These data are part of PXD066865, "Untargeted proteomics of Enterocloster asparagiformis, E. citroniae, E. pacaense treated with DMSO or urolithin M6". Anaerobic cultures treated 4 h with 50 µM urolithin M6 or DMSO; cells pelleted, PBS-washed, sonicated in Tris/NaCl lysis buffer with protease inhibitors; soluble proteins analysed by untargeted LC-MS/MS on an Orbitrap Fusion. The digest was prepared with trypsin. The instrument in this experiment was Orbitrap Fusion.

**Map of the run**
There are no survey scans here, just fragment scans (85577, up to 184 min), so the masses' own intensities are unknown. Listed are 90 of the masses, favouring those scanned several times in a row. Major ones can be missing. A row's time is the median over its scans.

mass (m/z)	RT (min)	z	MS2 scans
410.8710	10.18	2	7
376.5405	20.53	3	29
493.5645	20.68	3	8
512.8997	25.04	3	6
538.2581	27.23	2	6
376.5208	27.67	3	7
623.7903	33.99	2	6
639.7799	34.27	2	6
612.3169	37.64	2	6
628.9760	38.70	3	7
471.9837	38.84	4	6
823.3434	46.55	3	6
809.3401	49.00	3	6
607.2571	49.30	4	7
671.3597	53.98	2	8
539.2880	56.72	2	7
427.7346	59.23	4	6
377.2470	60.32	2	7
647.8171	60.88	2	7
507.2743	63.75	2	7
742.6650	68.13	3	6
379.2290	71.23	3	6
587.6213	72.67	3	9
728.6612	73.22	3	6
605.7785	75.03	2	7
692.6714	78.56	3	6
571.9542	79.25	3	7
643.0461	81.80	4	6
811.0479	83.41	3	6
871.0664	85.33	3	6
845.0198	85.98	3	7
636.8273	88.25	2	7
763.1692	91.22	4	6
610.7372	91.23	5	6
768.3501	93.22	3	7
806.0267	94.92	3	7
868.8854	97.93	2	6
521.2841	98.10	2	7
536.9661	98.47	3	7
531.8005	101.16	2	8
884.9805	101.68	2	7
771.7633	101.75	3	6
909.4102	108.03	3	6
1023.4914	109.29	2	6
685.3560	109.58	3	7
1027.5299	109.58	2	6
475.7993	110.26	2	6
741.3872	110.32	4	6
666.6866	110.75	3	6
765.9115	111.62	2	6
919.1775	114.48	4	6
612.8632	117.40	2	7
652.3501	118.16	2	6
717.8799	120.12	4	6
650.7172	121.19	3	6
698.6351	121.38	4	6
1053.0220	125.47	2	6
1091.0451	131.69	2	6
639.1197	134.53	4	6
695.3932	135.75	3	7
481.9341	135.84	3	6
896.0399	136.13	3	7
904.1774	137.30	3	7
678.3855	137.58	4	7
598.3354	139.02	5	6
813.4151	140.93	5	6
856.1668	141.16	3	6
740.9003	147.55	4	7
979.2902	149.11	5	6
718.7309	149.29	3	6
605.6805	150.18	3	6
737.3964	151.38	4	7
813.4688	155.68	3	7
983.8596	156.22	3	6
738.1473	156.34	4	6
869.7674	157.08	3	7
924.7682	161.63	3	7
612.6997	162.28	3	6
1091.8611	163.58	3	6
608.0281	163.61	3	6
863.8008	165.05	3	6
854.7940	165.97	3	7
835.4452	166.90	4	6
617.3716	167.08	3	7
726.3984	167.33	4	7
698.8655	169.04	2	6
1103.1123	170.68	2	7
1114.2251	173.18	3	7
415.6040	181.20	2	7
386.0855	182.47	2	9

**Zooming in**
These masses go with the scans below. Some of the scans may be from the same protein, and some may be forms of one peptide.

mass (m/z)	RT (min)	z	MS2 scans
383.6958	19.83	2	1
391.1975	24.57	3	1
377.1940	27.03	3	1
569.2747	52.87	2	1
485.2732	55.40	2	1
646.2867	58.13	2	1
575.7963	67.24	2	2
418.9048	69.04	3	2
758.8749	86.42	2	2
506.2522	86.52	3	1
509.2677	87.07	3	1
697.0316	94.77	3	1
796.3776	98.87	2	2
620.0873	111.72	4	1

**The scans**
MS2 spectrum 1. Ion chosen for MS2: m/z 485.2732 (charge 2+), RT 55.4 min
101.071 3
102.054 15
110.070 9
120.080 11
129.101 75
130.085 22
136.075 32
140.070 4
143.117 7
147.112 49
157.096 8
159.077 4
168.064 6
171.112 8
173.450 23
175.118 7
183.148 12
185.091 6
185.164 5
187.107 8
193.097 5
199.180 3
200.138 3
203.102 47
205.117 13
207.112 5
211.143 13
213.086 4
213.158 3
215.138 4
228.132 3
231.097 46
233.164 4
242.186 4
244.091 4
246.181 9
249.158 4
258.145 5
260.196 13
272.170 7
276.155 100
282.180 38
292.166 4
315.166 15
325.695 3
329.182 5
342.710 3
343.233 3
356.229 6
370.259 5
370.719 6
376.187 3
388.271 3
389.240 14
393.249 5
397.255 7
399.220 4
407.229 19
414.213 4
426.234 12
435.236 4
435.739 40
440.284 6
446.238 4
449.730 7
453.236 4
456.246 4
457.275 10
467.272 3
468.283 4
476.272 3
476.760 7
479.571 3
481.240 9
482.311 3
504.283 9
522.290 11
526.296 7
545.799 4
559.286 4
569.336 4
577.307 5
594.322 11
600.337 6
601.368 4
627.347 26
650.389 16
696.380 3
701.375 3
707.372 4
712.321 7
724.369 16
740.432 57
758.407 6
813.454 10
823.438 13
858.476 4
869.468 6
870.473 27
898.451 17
First choice: VGYKEFVK (prob. 0.99)
Labelled peaks: 147.11: y1 | 246.18: y2 | 393.25: y3 | 522.29: y4 | 650.39: y5 | 325.70: y5++ | 813.45: y6 | 407.23: y6++ | 870.47: y7 | 435.74: y7++ | 157.10: b2 | 577.31: b5 | 724.37: b6 | 823.44: b7 | 130.09: y1-NH3 | 504.28: y4-H2O | 559.29: b5-H2O | 129.10: a2 | 292.17: a3 | 476.27: precursor-H2O++ | 476.76: precursor-NH3++ | 376.19: int EFV | 102.05: Imm-E | 120.08: Imm-F | 136.08: Imm-Y

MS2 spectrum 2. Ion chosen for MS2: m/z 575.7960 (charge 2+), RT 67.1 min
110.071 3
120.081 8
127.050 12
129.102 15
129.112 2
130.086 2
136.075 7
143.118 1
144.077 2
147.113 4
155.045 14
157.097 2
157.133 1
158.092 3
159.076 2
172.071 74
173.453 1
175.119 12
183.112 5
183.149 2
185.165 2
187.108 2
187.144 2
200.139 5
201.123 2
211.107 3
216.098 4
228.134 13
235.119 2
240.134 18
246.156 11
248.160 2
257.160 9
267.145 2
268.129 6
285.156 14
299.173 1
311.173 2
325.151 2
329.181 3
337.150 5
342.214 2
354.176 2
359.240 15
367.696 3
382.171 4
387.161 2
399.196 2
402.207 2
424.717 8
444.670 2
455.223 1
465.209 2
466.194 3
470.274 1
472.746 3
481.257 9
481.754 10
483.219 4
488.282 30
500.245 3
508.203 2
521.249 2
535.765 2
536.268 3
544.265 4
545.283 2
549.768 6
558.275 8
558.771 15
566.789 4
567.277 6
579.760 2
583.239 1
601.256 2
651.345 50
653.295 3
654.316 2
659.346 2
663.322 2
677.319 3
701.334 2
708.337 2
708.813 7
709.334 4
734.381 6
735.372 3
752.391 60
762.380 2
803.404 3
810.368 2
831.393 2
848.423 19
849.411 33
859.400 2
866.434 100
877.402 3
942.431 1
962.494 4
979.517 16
First choice: GNINTYELAR (prob. 0.99)
Labelled peaks: 175.12: y1 | 246.16: y2 | 359.24: y3 | 488.28: y4 | 651.35: y5 | 752.39: y6 | 866.43: y7 | 979.52: y8 | 172.07: b2 | 285.16: b3 | 399.20: b4 | 500.25: b5 | 158.09: y1-NH3 | 342.21: y3-NH3 | 470.27: y4-H2O | 734.38: y6-H2O | 735.37: y6-NH3 | 367.70: y6-H2O++ | 848.42: y7-H2O | 849.41: y7-NH3 | 424.72: y7-H2O++ | 962.49: y8-NH3 | 481.26: y8-H2O++ | 481.75: y8-NH3++ | 155.05: b2-NH3 | 267.15: b3-H2O | 268.13: b3-NH3 | 382.17: b4-NH3 | 483.22: b5-NH3 | 144.08: a2 | 257.16: a3 | 566.79: precursor-H2O++ | 567.28: precursor-NH3++ | 200.14: int NI-CO | 216.10: int NT | 228.13: int NI | 311.17: int INT-H2O | 329.18: int INT | 508.20: int NTYE | 129.11: Imm-R | 136.08: Imm-Y

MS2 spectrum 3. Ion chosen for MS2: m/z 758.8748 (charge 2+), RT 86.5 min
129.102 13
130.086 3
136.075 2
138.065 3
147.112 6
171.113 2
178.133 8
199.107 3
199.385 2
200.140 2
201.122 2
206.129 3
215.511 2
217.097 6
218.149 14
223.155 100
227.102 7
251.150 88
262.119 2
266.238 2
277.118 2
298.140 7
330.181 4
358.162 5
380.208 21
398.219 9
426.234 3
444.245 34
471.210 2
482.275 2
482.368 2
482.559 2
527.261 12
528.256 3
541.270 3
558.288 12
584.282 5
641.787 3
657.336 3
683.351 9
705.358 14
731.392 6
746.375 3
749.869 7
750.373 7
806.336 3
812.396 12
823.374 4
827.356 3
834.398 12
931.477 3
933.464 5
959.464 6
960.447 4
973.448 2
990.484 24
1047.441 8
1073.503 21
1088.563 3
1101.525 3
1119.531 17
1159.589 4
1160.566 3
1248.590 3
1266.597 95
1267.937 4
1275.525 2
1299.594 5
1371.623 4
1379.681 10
First choice: HIFEGVEFNPEAK (prob. 0.99)
Labelled peaks: 147.11: y1 | 218.15: y2 | 444.25: y4 | 558.29: y5 | 705.36: y6 | 834.40: y7 | 933.46: y8 | 990.48: y9 | 1119.53: y10 | 1266.60: y11 | 1379.68: y12 | 251.15: b2 | 398.22: b3 | 527.26: b4 | 584.28: b5 | 683.35: b6 | 812.40: b7 | 959.46: b8 | 1073.50: b9 | 1299.59: b11 | 129.10: y1-H2O | 130.09: y1-NH3 | 200.14: y2-H2O | 201.12: y2-NH3 | 426.23: y4-H2O | 1101.53: y10-H2O | 1248.59: y11-H2O | 380.21: b3-H2O | 641.79: b11-NH3++ | 223.16: a2 | 749.87: precursor-H2O++ | 199.11: int PE-CO | 227.10: int PE | 262.12: int FN | 277.12: int FE | 298.14: int PEA | 750.37: precursor-H2O++ iso1

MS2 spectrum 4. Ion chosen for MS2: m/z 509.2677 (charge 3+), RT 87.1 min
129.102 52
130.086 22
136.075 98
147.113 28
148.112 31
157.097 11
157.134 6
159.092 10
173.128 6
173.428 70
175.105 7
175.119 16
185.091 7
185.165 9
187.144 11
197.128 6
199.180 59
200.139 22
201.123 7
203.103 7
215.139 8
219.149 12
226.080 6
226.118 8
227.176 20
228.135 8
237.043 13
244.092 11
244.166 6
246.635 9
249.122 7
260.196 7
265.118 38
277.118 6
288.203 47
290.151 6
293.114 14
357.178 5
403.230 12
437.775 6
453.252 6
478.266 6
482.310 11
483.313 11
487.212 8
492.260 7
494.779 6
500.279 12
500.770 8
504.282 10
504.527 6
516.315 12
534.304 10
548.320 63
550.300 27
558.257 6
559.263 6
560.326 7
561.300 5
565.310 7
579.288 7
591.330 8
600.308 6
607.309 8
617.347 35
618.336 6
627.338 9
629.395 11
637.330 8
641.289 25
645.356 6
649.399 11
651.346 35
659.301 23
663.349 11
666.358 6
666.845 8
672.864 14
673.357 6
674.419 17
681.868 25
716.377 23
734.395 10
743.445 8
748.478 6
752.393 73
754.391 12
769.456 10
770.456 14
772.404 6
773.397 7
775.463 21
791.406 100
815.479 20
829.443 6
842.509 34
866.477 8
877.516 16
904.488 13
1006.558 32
First choice: YENIEEVNKFIK (prob. 0.99)
Labelled peaks: 147.11: y1 | 260.20: y2 | 649.40: y5 | 748.48: y6 | 877.52: y7 | 1006.56: y8 | 560.33: y9++ | 617.35: y10++ | 681.87: y11++ | 293.11: b2 | 129.10: y1-H2O | 130.09: y1-NH3 | 494.78: y8-H2O++ | 672.86: y11-H2O++ | 673.36: y11-NH3++ | 265.12: a2 | 357.18: int ENI | 136.08: Imm-Y

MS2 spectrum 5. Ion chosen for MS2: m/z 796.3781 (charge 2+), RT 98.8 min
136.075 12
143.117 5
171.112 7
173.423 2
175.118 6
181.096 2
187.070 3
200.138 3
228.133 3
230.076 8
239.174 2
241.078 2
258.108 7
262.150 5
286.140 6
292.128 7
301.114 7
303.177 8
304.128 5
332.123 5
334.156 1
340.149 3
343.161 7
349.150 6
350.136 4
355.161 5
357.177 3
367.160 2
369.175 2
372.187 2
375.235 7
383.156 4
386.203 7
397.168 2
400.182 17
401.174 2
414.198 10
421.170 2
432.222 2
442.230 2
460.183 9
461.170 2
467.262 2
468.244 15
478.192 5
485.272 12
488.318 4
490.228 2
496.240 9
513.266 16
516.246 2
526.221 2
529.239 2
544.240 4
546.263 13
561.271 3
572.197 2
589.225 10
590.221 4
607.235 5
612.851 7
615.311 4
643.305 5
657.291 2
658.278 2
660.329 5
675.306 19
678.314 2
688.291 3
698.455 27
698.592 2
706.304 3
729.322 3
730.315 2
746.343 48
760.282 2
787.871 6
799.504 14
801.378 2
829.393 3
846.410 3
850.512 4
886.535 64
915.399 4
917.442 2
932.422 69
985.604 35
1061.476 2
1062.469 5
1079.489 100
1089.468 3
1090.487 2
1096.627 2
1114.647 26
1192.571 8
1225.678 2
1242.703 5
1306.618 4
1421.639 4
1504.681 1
First choice: VADNIFWAENEQR (prob. 0.99)
Labelled peaks: 175.12: y1 | 303.18: y2 | 432.22: y3 | 546.26: y4 | 675.31: y5 | 746.34: y6 | 932.42: y7 | 1079.49: y8 | 1192.57: y9 | 1306.62: y10 | 1421.64: y11 | 171.11: b2 | 286.14: b3 | 400.18: b4 | 513.27: b5 | 660.33: b6 | 846.41: b7 | 917.44: b8 | 529.24: y4-NH3 | 657.29: y5-H2O | 658.28: y5-NH3 | 729.32: y6-NH3 | 915.40: y7-NH3 | 1061.48: y8-H2O | 1062.47: y8-NH3 | 383.16: b4-NH3 | 496.24: b5-NH3 | 643.31: b6-NH3 | 829.39: b7-NH3 | 143.12: a2 | 372.19: a4 | 485.27: a5 | 787.87: precursor-NH3++ | 200.14: int NI-CO | 228.13: int NI | 230.08: int DN | 258.11: int EQ | 301.11: int ADN | 334.16: int FW | 343.16: int DNI | 414.20: int ADNI | 490.23: int DNIF
Looks chimeric with: EGYQEVSTPIILSR (2+, m/z 796.42): 187.07: b2 | 262.15: y2 | 350.14: b3 | 375.24: y3 | 478.19: b4 | 488.32: y4 | 607.24: b5 | 698.46: y6 | 706.30: b6 | 799.50: y7 | 886.54: y8 | 985.60: y9 | 1114.65: y10 | 1242.70: y11

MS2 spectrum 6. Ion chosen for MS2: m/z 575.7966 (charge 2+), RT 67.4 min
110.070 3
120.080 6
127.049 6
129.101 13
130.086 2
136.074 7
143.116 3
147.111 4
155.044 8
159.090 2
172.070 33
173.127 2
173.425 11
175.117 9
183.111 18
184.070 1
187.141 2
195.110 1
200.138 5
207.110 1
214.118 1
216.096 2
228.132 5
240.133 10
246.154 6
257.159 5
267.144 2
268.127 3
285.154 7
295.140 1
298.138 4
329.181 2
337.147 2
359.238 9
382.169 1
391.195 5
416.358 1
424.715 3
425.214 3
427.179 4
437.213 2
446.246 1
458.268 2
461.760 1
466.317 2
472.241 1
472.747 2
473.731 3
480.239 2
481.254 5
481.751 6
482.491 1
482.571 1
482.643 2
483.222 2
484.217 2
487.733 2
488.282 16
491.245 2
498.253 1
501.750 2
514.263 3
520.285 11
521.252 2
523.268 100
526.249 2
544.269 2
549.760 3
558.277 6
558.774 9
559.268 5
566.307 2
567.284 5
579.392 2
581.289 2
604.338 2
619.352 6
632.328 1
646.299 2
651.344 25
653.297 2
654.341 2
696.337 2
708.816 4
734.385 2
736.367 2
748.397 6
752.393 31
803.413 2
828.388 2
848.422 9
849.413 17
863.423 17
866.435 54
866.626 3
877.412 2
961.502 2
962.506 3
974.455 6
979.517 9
Same precursor as scan 2 and at about the same time. Shared peaks include that scan's y1, y2, y3, y4, y5, y6, y7 and y8.
First choice: GNINTYELAR (prob. 0.99)
Labelled peaks: 175.12: y1 | 246.15: y2 | 359.24: y3 | 488.28: y4 | 651.34: y5 | 752.39: y6 | 866.44: y7 | 979.52: y8 | 172.07: b2 | 285.15: b3 | 734.39: y6-H2O | 848.42: y7-H2O | 849.41: y7-NH3 | 424.72: y7-H2O++ | 425.21: y7-NH3++ | 961.50: y8-H2O | 481.25: y8-H2O++ | 481.75: y8-NH3++ | 155.04: b2-NH3 | 267.14: b3-H2O | 268.13: b3-NH3 | 382.17: b4-NH3 | 483.22: b5-NH3 | 257.16: a3 | 567.28: precursor-NH3++ | 200.14: int NI-CO | 216.10: int NT | 228.13: int NI | 329.18: int INT | 136.07: Imm-Y

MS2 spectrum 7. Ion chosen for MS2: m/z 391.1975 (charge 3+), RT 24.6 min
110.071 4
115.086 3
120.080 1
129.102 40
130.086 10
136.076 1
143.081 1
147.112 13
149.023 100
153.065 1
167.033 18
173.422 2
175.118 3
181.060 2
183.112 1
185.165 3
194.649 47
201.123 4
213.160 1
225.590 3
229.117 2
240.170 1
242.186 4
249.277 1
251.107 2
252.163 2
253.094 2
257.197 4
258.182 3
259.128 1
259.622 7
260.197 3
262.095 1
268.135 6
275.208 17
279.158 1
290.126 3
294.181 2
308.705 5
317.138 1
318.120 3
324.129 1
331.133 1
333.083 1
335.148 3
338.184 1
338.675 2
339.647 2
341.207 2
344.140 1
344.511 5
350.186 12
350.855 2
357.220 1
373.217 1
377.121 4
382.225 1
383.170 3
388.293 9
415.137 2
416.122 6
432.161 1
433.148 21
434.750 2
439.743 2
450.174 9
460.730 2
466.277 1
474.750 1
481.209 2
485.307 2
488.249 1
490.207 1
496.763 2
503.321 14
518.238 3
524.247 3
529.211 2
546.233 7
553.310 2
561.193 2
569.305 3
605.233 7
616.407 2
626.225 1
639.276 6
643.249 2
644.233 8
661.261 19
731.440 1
First choice: (ac)-M(ox)NHDIDIKK (prob. 0.99)
Labelled peaks: 147.11: y1 | 275.21: y2 | 388.29: y3 | 194.65: y3++ | 503.32: y4 | 252.16: y4++ | 616.41: y5 | 308.71: y5++ | 731.44: y6 | 434.75: y7++ | 129.10: y1-H2O | 130.09: y1-NH3 | 257.20: y2-H2O | 258.18: y2-NH3 | 485.31: y4-H2O | 357.22: y6-H2O++ | 110.07: Imm-H

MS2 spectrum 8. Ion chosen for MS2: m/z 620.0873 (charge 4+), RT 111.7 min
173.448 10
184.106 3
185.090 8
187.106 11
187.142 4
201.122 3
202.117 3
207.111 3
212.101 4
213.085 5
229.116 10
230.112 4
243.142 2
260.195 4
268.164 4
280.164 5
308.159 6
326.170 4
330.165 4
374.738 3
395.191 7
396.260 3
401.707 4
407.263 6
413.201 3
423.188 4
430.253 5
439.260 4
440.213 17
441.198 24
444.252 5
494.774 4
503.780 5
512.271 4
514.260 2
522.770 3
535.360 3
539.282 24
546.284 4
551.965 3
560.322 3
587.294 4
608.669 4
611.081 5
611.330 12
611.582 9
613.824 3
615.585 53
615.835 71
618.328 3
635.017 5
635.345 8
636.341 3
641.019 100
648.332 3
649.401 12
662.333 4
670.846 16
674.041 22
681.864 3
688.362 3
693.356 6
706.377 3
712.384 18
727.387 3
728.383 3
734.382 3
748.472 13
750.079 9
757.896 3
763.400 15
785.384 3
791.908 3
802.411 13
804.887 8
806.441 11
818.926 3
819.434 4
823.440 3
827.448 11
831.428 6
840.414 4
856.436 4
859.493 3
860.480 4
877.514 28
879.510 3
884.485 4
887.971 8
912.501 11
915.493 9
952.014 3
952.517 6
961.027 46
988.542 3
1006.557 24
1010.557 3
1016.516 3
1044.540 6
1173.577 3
Against scan 4, the neutral mass is about 951.54 Da heavier. Recurring here: scan 4's y2, y5, y6, y7, y8, y9++ and y11++.
First choice: QTLDVPGIKYENIEEVNKFIK (prob. 0.99)
Labelled peaks: 260.20: y2 | 407.26: y3 | 535.36: y4 | 649.40: y5 | 748.47: y6 | 374.74: y6++ | 877.51: y7 | 439.26: y7++ | 1006.56: y8 | 503.78: y8++ | 560.32: y9++ | 681.86: y11++ | 763.40: y12++ | 827.45: y13++ | 551.97: y13+++ | 912.50: y15++ | 608.67: y15+++ | 961.03: y16++ | 641.02: y16+++ | 1010.56: y17++ | 674.04: y17+++ | 712.38: y18+++ | 750.08: y19+++ | 230.11: b2 | 859.49: y7-H2O | 860.48: y7-NH3 | 430.25: y7-H2O++ | 988.54: y8-H2O | 494.77: y8-H2O++ | 818.93: y13-NH3++ | 952.01: y16-H2O++ | 952.52: y16-NH3++ | 212.10: b2-H2O | 213.09: b2-NH3 | 326.17: b3-NH3 | 440.21: b4-H2O | 441.20: b4-NH3 | 539.28: b5-H2O | 636.34: b6-H2O | 693.36: b7-H2O | 806.44: b8-H2O | 613.82: b11-H2O++ | 670.85: b12-H2O++ | 727.39: b13-H2O++ | 791.91: b14-H2O++ | 856.44: b15-H2O++ | 202.12: a2 | 615.59: precursor-H2O++++ | 615.84: precursor-NH3++++ | 201.12: int LD-CO | 229.12: int LD | 268.16: int PGI | 330.17: int TLD | 396.26: int PGIK | 688.36: int PGIKYE | 819.43: y13-NH3++ iso1

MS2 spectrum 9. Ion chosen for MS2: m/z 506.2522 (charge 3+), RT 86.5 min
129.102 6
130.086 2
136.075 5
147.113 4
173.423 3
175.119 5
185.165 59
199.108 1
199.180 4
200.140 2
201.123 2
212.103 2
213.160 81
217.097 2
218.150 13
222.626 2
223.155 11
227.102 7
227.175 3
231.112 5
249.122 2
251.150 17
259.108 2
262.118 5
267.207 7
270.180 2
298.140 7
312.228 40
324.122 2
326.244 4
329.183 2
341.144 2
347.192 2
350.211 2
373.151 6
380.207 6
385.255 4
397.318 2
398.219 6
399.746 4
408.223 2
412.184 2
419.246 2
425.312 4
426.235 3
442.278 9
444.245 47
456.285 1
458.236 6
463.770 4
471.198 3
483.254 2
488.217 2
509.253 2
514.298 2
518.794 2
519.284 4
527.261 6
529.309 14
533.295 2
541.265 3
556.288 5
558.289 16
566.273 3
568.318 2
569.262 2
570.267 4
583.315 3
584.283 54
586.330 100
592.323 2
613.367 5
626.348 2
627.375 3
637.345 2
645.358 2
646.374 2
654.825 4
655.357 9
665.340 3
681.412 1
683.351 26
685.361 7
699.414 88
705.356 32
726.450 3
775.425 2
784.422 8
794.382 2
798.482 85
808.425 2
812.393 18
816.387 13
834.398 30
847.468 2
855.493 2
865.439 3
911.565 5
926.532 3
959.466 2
The same neutral mass as scan 3, in a different charge state and at about the same time. Shared peaks include scan 3's b7, b8, y1, y2, y4, y5, y6 and y7.
First choice: HIFEGVEFNPEAK (prob. 0.99)
Labelled peaks: 147.11: y1 | 218.15: y2 | 347.19: y3 | 444.25: y4 | 222.63: y4++ | 558.29: y5 | 705.36: y6 | 834.40: y7 | 251.15: b2 | 398.22: b3 | 527.26: b4 | 584.28: b5 | 683.35: b6 | 812.39: b7 | 959.47: b8 | 129.10: y1-H2O | 130.09: y1-NH3 | 200.14: y2-H2O | 201.12: y2-NH3 | 329.18: y3-H2O | 426.24: y4-H2O | 541.27: y5-NH3 | 816.39: y7-H2O | 458.24: y8-H2O++ | 380.21: b3-H2O | 509.25: b4-H2O | 566.27: b5-H2O | 665.34: b6-H2O | 794.38: b7-H2O | 223.16: a2 | 556.29: a5 | 655.36: a6 | 298.14: int PEA | 341.14: int NPE | 412.18: int NPEA | 488.22: int EFNP
Looks chimeric with: VLVLGSGPIR (2+, m/z 505.82): 175.12: y1 | 213.16: b2 | 312.23: b3 | 385.26: y3 | 425.31: b4 | 442.28: y4 | 529.31: y5 | 586.33: y6 | 699.41: y7 | 798.48: y8 | 911.57: y9

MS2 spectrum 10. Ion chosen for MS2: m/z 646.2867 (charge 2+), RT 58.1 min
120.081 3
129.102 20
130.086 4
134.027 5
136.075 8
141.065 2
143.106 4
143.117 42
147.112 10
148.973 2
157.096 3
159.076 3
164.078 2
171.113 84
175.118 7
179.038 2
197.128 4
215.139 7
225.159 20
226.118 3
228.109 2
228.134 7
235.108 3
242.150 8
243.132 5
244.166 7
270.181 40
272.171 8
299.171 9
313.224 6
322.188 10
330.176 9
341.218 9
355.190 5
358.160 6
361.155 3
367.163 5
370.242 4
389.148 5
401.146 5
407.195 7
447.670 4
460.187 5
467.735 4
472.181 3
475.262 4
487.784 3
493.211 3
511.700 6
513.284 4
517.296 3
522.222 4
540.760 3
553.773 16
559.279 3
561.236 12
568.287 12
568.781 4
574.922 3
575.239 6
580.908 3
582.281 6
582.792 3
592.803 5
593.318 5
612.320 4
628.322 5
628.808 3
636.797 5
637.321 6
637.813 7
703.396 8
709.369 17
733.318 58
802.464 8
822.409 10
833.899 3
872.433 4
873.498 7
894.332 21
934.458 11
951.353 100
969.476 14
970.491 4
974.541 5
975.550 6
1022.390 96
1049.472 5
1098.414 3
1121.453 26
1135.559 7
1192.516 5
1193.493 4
First choice: VAVAGC[+58.0055]PNDC[+58.0055]VK (prob. 0.90)
Labelled peaks: 147.11: y1 | 407.20: y3 | 522.22: y4 | 733.32: y6 | 367.16: y6++ | 894.33: y7 | 447.67: y7++ | 951.35: y8 | 1022.39: y9 | 511.70: y9++ | 1121.45: y10 | 561.24: y10++ | 171.11: b2 | 270.18: b3 | 341.22: b4 | 129.10: y1-H2O | 130.09: y1-NH3 | 358.16: y6-H2O++ | 143.12: a2 | 313.22: a4 | 228.13: int VAG | 242.15: int AVA | 299.17: int AVAG | 389.15: int VAGC[+58.0055]

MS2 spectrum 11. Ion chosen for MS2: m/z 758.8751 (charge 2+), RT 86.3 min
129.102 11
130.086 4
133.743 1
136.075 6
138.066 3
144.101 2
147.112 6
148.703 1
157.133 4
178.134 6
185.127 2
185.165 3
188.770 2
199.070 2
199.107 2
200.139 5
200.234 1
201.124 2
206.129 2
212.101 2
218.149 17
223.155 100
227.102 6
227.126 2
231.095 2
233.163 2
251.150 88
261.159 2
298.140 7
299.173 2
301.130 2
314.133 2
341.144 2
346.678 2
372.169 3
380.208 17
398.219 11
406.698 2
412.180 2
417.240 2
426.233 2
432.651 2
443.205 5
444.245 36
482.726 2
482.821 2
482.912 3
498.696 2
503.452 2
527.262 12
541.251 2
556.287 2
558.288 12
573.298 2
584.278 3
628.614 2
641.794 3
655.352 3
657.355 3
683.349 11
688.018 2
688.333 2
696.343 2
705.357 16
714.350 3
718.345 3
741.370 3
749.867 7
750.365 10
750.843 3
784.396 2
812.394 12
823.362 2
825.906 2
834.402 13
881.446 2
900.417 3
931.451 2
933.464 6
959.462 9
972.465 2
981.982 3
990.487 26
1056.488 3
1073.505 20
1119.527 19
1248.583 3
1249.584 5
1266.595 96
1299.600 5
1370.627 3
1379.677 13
Same precursor as scan 3 and at about the same time. Recurring here: that scan's y5, y6, y7, y8, y9, y10, y11 and y12.
First choice: HIFEGVEFNPEAK (prob. 0.99)
Labelled peaks: 147.11: y1 | 218.15: y2 | 444.25: y4 | 558.29: y5 | 705.36: y6 | 834.40: y7 | 933.46: y8 | 990.49: y9 | 1119.53: y10 | 1266.60: y11 | 1379.68: y12 | 251.15: b2 | 398.22: b3 | 527.26: b4 | 584.28: b5 | 683.35: b6 | 812.39: b7 | 406.70: b7++ | 959.46: b8 | 1073.51: b9 | 1299.60: b11 | 1370.63: b12 | 129.10: y1-H2O | 130.09: y1-NH3 | 200.14: y2-H2O | 201.12: y2-NH3 | 426.23: y4-H2O | 688.33: y6-NH3 | 972.47: y9-H2O | 1248.58: y11-H2O | 1249.58: y11-NH3 | 380.21: b3-H2O | 1056.49: b9-NH3 | 641.79: b11-NH3++ | 223.16: a2 | 556.29: a5 | 655.35: a6 | 784.40: a7 | 749.87: precursor-H2O++ | 750.37: precursor-NH3++ | 199.11: int PE-CO | 212.10: int NP | 227.10: int PE | 233.16: int IF-CO | 261.16: int IF | 298.14: int PEA | 341.14: int NPE | 412.18: int NPEA

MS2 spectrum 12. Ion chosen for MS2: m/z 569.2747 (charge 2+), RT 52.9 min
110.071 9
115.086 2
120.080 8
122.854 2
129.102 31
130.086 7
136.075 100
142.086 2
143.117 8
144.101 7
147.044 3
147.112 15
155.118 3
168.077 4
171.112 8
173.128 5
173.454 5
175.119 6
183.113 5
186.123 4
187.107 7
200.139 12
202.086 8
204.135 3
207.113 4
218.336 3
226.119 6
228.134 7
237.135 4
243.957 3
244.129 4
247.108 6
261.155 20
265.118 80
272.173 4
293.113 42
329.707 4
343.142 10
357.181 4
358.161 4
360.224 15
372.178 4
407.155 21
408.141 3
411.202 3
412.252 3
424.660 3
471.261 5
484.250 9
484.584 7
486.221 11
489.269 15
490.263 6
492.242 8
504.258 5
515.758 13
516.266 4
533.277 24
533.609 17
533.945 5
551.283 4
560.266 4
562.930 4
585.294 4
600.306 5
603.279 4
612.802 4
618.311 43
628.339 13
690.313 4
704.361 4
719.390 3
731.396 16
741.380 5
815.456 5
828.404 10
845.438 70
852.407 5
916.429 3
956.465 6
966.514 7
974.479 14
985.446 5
Compared with scan 4, the neutral mass is about 388.25 Da lighter. The peaks in common include scan 4's b2 and y1. Moved by the same mass: scan 4's y5 to 261.16 (y2 here), y6 to 360.22 (y3 here), y7 to 489.27 (y4 here), y8 to 618.31 (y5 here).
First choice: YENIEEVNK (prob. 0.99)
Labelled peaks: 147.11: y1 | 261.16: y2 | 360.22: y3 | 489.27: y4 | 618.31: y5 | 731.40: y6 | 845.44: y7 | 974.48: y8 | 293.11: b2 | 407.16: b3 | 129.10: y1-H2O | 130.09: y1-NH3 | 244.13: y2-NH3 | 471.26: y4-H2O | 600.31: y5-H2O | 828.40: y7-NH3 | 956.47: y8-H2O | 265.12: a2 | 560.27: precursor-H2O++ | 200.14: int NI-CO | 228.13: int NI | 358.16: int EEV | 372.18: int IEE | 486.22: int ENIE | 136.08: Imm-Y

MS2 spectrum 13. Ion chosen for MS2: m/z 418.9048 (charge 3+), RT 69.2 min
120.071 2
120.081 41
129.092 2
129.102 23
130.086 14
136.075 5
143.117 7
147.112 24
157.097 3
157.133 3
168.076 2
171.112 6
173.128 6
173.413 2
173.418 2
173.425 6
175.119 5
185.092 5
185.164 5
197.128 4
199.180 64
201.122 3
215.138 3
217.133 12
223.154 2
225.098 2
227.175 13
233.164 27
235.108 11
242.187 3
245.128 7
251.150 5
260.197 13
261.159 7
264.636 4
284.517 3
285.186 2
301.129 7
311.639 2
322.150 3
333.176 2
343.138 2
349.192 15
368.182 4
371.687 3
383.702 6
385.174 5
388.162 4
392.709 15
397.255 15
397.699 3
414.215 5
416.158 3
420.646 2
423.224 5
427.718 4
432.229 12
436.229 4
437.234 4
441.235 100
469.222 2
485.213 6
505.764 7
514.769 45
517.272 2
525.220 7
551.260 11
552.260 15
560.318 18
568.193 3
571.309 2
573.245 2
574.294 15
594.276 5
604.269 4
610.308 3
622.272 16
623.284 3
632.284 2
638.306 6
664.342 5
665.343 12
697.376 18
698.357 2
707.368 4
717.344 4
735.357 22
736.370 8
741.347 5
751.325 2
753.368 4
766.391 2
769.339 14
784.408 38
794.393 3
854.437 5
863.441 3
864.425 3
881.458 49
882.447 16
First choice: IIFPSHYHIK (prob. 0.99)
Labelled peaks: 147.11: y1 | 260.20: y2 | 397.26: y3 | 560.32: y4 | 697.38: y5 | 349.19: y5++ | 784.41: y6 | 392.71: y6++ | 881.46: y7 | 441.24: y7++ | 514.77: y8++ | 571.31: y9++ | 227.18: b2 | 129.10: y1-H2O | 130.09: y1-NH3 | 242.19: y2-H2O | 383.70: y6-H2O++ | 432.23: y7-H2O++ | 505.76: y8-H2O++ | 199.18: a2 | 157.10: int PS-CO | 185.09: int PS | 217.13: int FP-CO | 223.15: int HI-CO | 225.10: int SH | 233.16: int IF-CO | 245.13: int FP | 251.15: int HI | 261.16: int IF | 301.13: int HY | 322.15: int PSH | 388.16: int SHY | 414.22: int YHI | 469.22: int FPSH | 485.21: int PSHY | 525.22: int SHYH | 622.27: int PSHYH | 735.36: int PSHYHI | 120.08: Imm-F | 136.08: Imm-Y

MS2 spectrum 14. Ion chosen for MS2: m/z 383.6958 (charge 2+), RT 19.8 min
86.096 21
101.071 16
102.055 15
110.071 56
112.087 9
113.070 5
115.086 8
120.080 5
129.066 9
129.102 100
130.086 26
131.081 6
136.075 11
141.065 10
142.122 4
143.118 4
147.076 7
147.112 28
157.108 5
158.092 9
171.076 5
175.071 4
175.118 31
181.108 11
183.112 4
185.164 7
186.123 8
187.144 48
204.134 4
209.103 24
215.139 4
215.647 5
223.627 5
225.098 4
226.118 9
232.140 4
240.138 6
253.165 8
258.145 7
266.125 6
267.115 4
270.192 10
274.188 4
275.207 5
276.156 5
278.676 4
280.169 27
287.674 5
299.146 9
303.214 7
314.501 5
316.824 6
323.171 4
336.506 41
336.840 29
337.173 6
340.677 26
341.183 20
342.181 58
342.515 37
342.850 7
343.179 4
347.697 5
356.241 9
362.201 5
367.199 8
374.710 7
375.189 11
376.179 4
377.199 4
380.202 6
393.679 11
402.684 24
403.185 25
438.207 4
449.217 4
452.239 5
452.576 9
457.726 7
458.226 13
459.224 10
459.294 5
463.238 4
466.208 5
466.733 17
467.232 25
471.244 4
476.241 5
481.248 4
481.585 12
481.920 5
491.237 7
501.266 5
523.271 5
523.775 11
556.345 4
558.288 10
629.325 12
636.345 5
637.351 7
First choice: HAGPQEK (prob. 0.95)
Labelled peaks: 147.11: y1 | 276.16: y2 | 501.27: y4 | 558.29: y5 | 629.33: y6 | 209.10: b2 | 266.13: b3 | 491.24: b5 | 129.10: y1-H2O | 130.09: y1-NH3 | 258.15: y2-H2O | 181.11: a2 | 463.24: a5 | 101.07: Imm-Q | 102.06: Imm-E | 110.07: Imm-H

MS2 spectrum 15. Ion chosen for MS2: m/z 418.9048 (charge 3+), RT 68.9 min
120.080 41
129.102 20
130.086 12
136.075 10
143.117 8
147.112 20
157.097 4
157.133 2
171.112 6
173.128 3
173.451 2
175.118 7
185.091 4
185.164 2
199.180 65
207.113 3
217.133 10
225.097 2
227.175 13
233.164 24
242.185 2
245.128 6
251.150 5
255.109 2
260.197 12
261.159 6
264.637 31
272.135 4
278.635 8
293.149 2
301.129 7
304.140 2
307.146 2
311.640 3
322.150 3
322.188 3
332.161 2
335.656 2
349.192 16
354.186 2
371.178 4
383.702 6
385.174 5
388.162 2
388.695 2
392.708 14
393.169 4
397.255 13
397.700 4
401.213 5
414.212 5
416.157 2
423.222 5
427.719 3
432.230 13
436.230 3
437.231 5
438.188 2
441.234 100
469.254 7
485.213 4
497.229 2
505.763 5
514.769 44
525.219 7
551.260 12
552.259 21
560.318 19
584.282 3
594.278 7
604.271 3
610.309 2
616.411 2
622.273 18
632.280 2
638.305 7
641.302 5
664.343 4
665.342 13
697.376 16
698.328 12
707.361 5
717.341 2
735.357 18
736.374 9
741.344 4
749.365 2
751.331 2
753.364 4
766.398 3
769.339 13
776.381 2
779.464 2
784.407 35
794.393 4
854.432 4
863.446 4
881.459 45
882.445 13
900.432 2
Same precursor as scan 13 and at about the same time. Recurring here: that scan's y4, y5, y5++, y6, y6++, y7, y7++ and y8++.
First choice: IIFPSHYHIK (prob. 0.99)
Labelled peaks: 147.11: y1 | 260.20: y2 | 397.26: y3 | 560.32: y4 | 697.38: y5 | 349.19: y5++ | 784.41: y6 | 392.71: y6++ | 881.46: y7 | 441.23: y7++ | 514.77: y8++ | 227.18: b2 | 129.10: y1-H2O | 130.09: y1-NH3 | 242.19: y2-H2O | 766.40: y6-H2O | 383.70: y6-H2O++ | 863.45: y7-H2O | 432.23: y7-H2O++ | 505.76: y8-H2O++ | 199.18: a2 | 157.10: int PS-CO | 185.09: int PS | 217.13: int FP-CO | 225.10: int SH | 233.16: int IF-CO | 245.13: int FP | 251.15: int HI | 261.16: int IF | 301.13: int HY | 304.14: int PSH-H2O | 322.15: int PSH | 332.16: int FPS | 388.16: int SHY | 414.21: int YHI | 438.19: int HYH | 485.21: int PSHY | 525.22: int SHYH | 622.27: int PSHYH | 735.36: int PSHYHI | 120.08: Imm-F | 136.08: Imm-Y

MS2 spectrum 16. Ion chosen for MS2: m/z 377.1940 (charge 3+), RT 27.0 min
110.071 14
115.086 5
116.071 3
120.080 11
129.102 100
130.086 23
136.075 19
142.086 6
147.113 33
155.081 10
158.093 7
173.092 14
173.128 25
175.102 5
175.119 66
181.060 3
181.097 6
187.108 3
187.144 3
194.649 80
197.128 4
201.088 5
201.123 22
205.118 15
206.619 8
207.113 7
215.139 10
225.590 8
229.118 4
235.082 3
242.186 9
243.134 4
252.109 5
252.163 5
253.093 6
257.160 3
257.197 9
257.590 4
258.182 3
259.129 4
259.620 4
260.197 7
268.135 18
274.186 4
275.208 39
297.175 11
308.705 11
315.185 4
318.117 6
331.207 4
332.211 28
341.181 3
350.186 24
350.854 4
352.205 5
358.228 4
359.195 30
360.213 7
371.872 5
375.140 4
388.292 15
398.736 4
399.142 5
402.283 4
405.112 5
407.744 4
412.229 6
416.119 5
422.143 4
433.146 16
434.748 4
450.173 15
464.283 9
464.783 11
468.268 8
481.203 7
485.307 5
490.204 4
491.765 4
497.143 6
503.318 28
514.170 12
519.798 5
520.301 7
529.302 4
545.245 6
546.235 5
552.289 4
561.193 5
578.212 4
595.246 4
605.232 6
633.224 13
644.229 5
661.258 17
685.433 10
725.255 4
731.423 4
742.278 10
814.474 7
Compared with scan 7, the neutral mass is about 42.01 Da lighter. Recurring here: scan 7's y2, y3, y3++, y4, y4++, y5++, y6 and y7++.
First choice: M(ox)NHDIDIKK (prob. 0.99)
Labelled peaks: 147.11: y1 | 275.21: y2 | 388.29: y3 | 194.65: y3++ | 503.32: y4 | 252.16: y4++ | 308.71: y5++ | 731.42: y6 | 434.75: y7++ | 491.77: y8++ | 399.14: b3 | 514.17: b4 | 257.59: b4++ | 742.28: b6 | 129.10: y1-H2O | 130.09: y1-NH3 | 257.20: y2-H2O | 258.18: y2-NH3 | 485.31: y4-H2O | 450.17: b4-CH4SO | 497.14: b4-NH3 | 725.26: b6-NH3 | 481.20: int HDID | 110.07: Imm-H

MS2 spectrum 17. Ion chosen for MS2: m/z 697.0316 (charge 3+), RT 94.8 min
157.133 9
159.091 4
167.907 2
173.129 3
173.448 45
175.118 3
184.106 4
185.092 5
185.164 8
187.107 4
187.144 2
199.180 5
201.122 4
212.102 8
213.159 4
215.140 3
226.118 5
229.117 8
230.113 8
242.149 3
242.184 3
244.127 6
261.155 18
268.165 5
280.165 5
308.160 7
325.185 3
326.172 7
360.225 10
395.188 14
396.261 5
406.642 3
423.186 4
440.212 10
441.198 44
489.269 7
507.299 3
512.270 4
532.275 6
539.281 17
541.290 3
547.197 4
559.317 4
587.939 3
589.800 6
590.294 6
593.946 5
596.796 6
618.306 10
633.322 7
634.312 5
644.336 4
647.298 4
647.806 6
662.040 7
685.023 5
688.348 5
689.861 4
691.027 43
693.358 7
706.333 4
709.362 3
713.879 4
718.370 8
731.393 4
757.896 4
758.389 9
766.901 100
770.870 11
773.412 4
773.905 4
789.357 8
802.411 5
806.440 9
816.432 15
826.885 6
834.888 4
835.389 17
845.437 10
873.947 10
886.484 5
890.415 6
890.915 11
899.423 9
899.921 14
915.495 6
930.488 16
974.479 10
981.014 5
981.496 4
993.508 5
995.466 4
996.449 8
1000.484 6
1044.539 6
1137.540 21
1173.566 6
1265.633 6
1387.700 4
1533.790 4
Against scan 8, this peptide measures about 388.25 Da lighter. Shared peaks include scan 8's b2. Shifted by that mass, divided by the ion's charge: scan 8's y5 to 261.16 (y2 here), y6 to 360.23 (y3 here), y7 to 489.27 (y4 here), y8 to 618.31 (y5 here), y13++ to 633.32 (y10++ here).
First choice: QTLDVPGIKYENIEEVNK (prob. 0.99)
Labelled peaks: 261.16: y2 | 360.23: y3 | 489.27: y4 | 618.31: y5 | 731.39: y6 | 845.44: y7 | 974.48: y8 | 1137.54: y9 | 1265.63: y10 | 633.32: y10++ | 689.86: y11++ | 718.37: y12++ | 766.90: y13++ | 816.43: y14++ | 873.95: y15++ | 930.49: y16++ | 981.01: y17++ | 230.11: b2 | 244.13: y2-NH3 | 709.36: y12-H2O++ | 757.90: y13-H2O++ | 758.39: y13-NH3++ | 212.10: b2-H2O | 325.19: b3-H2O | 326.17: b3-NH3 | 440.21: b4-H2O | 441.20: b4-NH3 | 539.28: b5-H2O | 693.36: b7-H2O | 806.44: b8-H2O | 691.03: precursor-H2O+++ | 187.14: int TL-CO | 201.12: int LD-CO | 215.14: int TL | 229.12: int LD | 242.18: int IK | 268.17: int PGI | 396.26: int PGIK

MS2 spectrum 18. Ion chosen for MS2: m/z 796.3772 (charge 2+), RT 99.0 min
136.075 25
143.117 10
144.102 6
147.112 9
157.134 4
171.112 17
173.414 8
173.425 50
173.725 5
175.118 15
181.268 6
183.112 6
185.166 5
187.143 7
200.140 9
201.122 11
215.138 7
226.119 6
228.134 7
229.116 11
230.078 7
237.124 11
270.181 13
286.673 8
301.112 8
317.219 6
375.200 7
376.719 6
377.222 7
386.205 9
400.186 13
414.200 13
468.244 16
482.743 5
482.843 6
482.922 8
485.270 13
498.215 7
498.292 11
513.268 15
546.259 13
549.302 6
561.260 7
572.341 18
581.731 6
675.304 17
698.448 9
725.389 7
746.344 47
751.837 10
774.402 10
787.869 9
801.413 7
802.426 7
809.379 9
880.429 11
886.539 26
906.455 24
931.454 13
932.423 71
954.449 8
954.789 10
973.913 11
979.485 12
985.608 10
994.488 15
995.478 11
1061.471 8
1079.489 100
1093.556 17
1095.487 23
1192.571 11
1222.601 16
The same precursor as scan 5 and at about the same time. The peaks in common include that scan's b5, y1, y4, y5, y6, y7, y8 and y9.
First choice: VADNIFWAENEQR (prob. 0.99)
Labelled peaks: 175.12: y1 | 546.26: y4 | 675.30: y5 | 746.34: y6 | 932.42: y7 | 1079.49: y8 | 1192.57: y9 | 171.11: b2 | 400.19: b4 | 513.27: b5 | 1061.47: y8-H2O | 143.12: a2 | 485.27: a5 | 787.87: precursor-NH3++ | 301.11: int ADN | 375.20: int NIF | 414.20: int ADNI

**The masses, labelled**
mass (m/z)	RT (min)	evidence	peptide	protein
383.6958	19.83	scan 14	HAGPQEK	asrC
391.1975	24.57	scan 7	(ac)-M(ox)NHDIDIKK	asrC
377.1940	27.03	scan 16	M(ox)NHDIDIKK	asrC
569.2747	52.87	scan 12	YENIEEVNK	asrC
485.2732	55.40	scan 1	VGYKEFVK	a variant or close relative of asrC
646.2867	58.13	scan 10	VAVAGC[+58.0055]PNDC[+58.0055]VK	asrC
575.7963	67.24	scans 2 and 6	GNINTYELAR	asrC
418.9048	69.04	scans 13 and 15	IIFPSHYHIK	asrC
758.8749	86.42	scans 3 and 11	HIFEGVEFNPEAK	asrC
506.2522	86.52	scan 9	HIFEGVEFNPEAK	asrC
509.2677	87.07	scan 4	YENIEEVNKFIK	asrC
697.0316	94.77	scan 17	QTLDVPGIKYENIEEVNK	asrC
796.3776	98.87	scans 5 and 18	VADNIFWAENEQR	asrC
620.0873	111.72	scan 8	QTLDVPGIKYENIEEVNKFIK	asrC

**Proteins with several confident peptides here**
- Scans 1, 2, 3, 4, 5, 6, 7, 8, 9, 10, 11, 12, 13, 14, 15, 16, 17 and 18: 12 peptides of Sulfite reductase subunit C (asrC, A0ABV1DC22, Enterocloster hominis) or of its close relatives.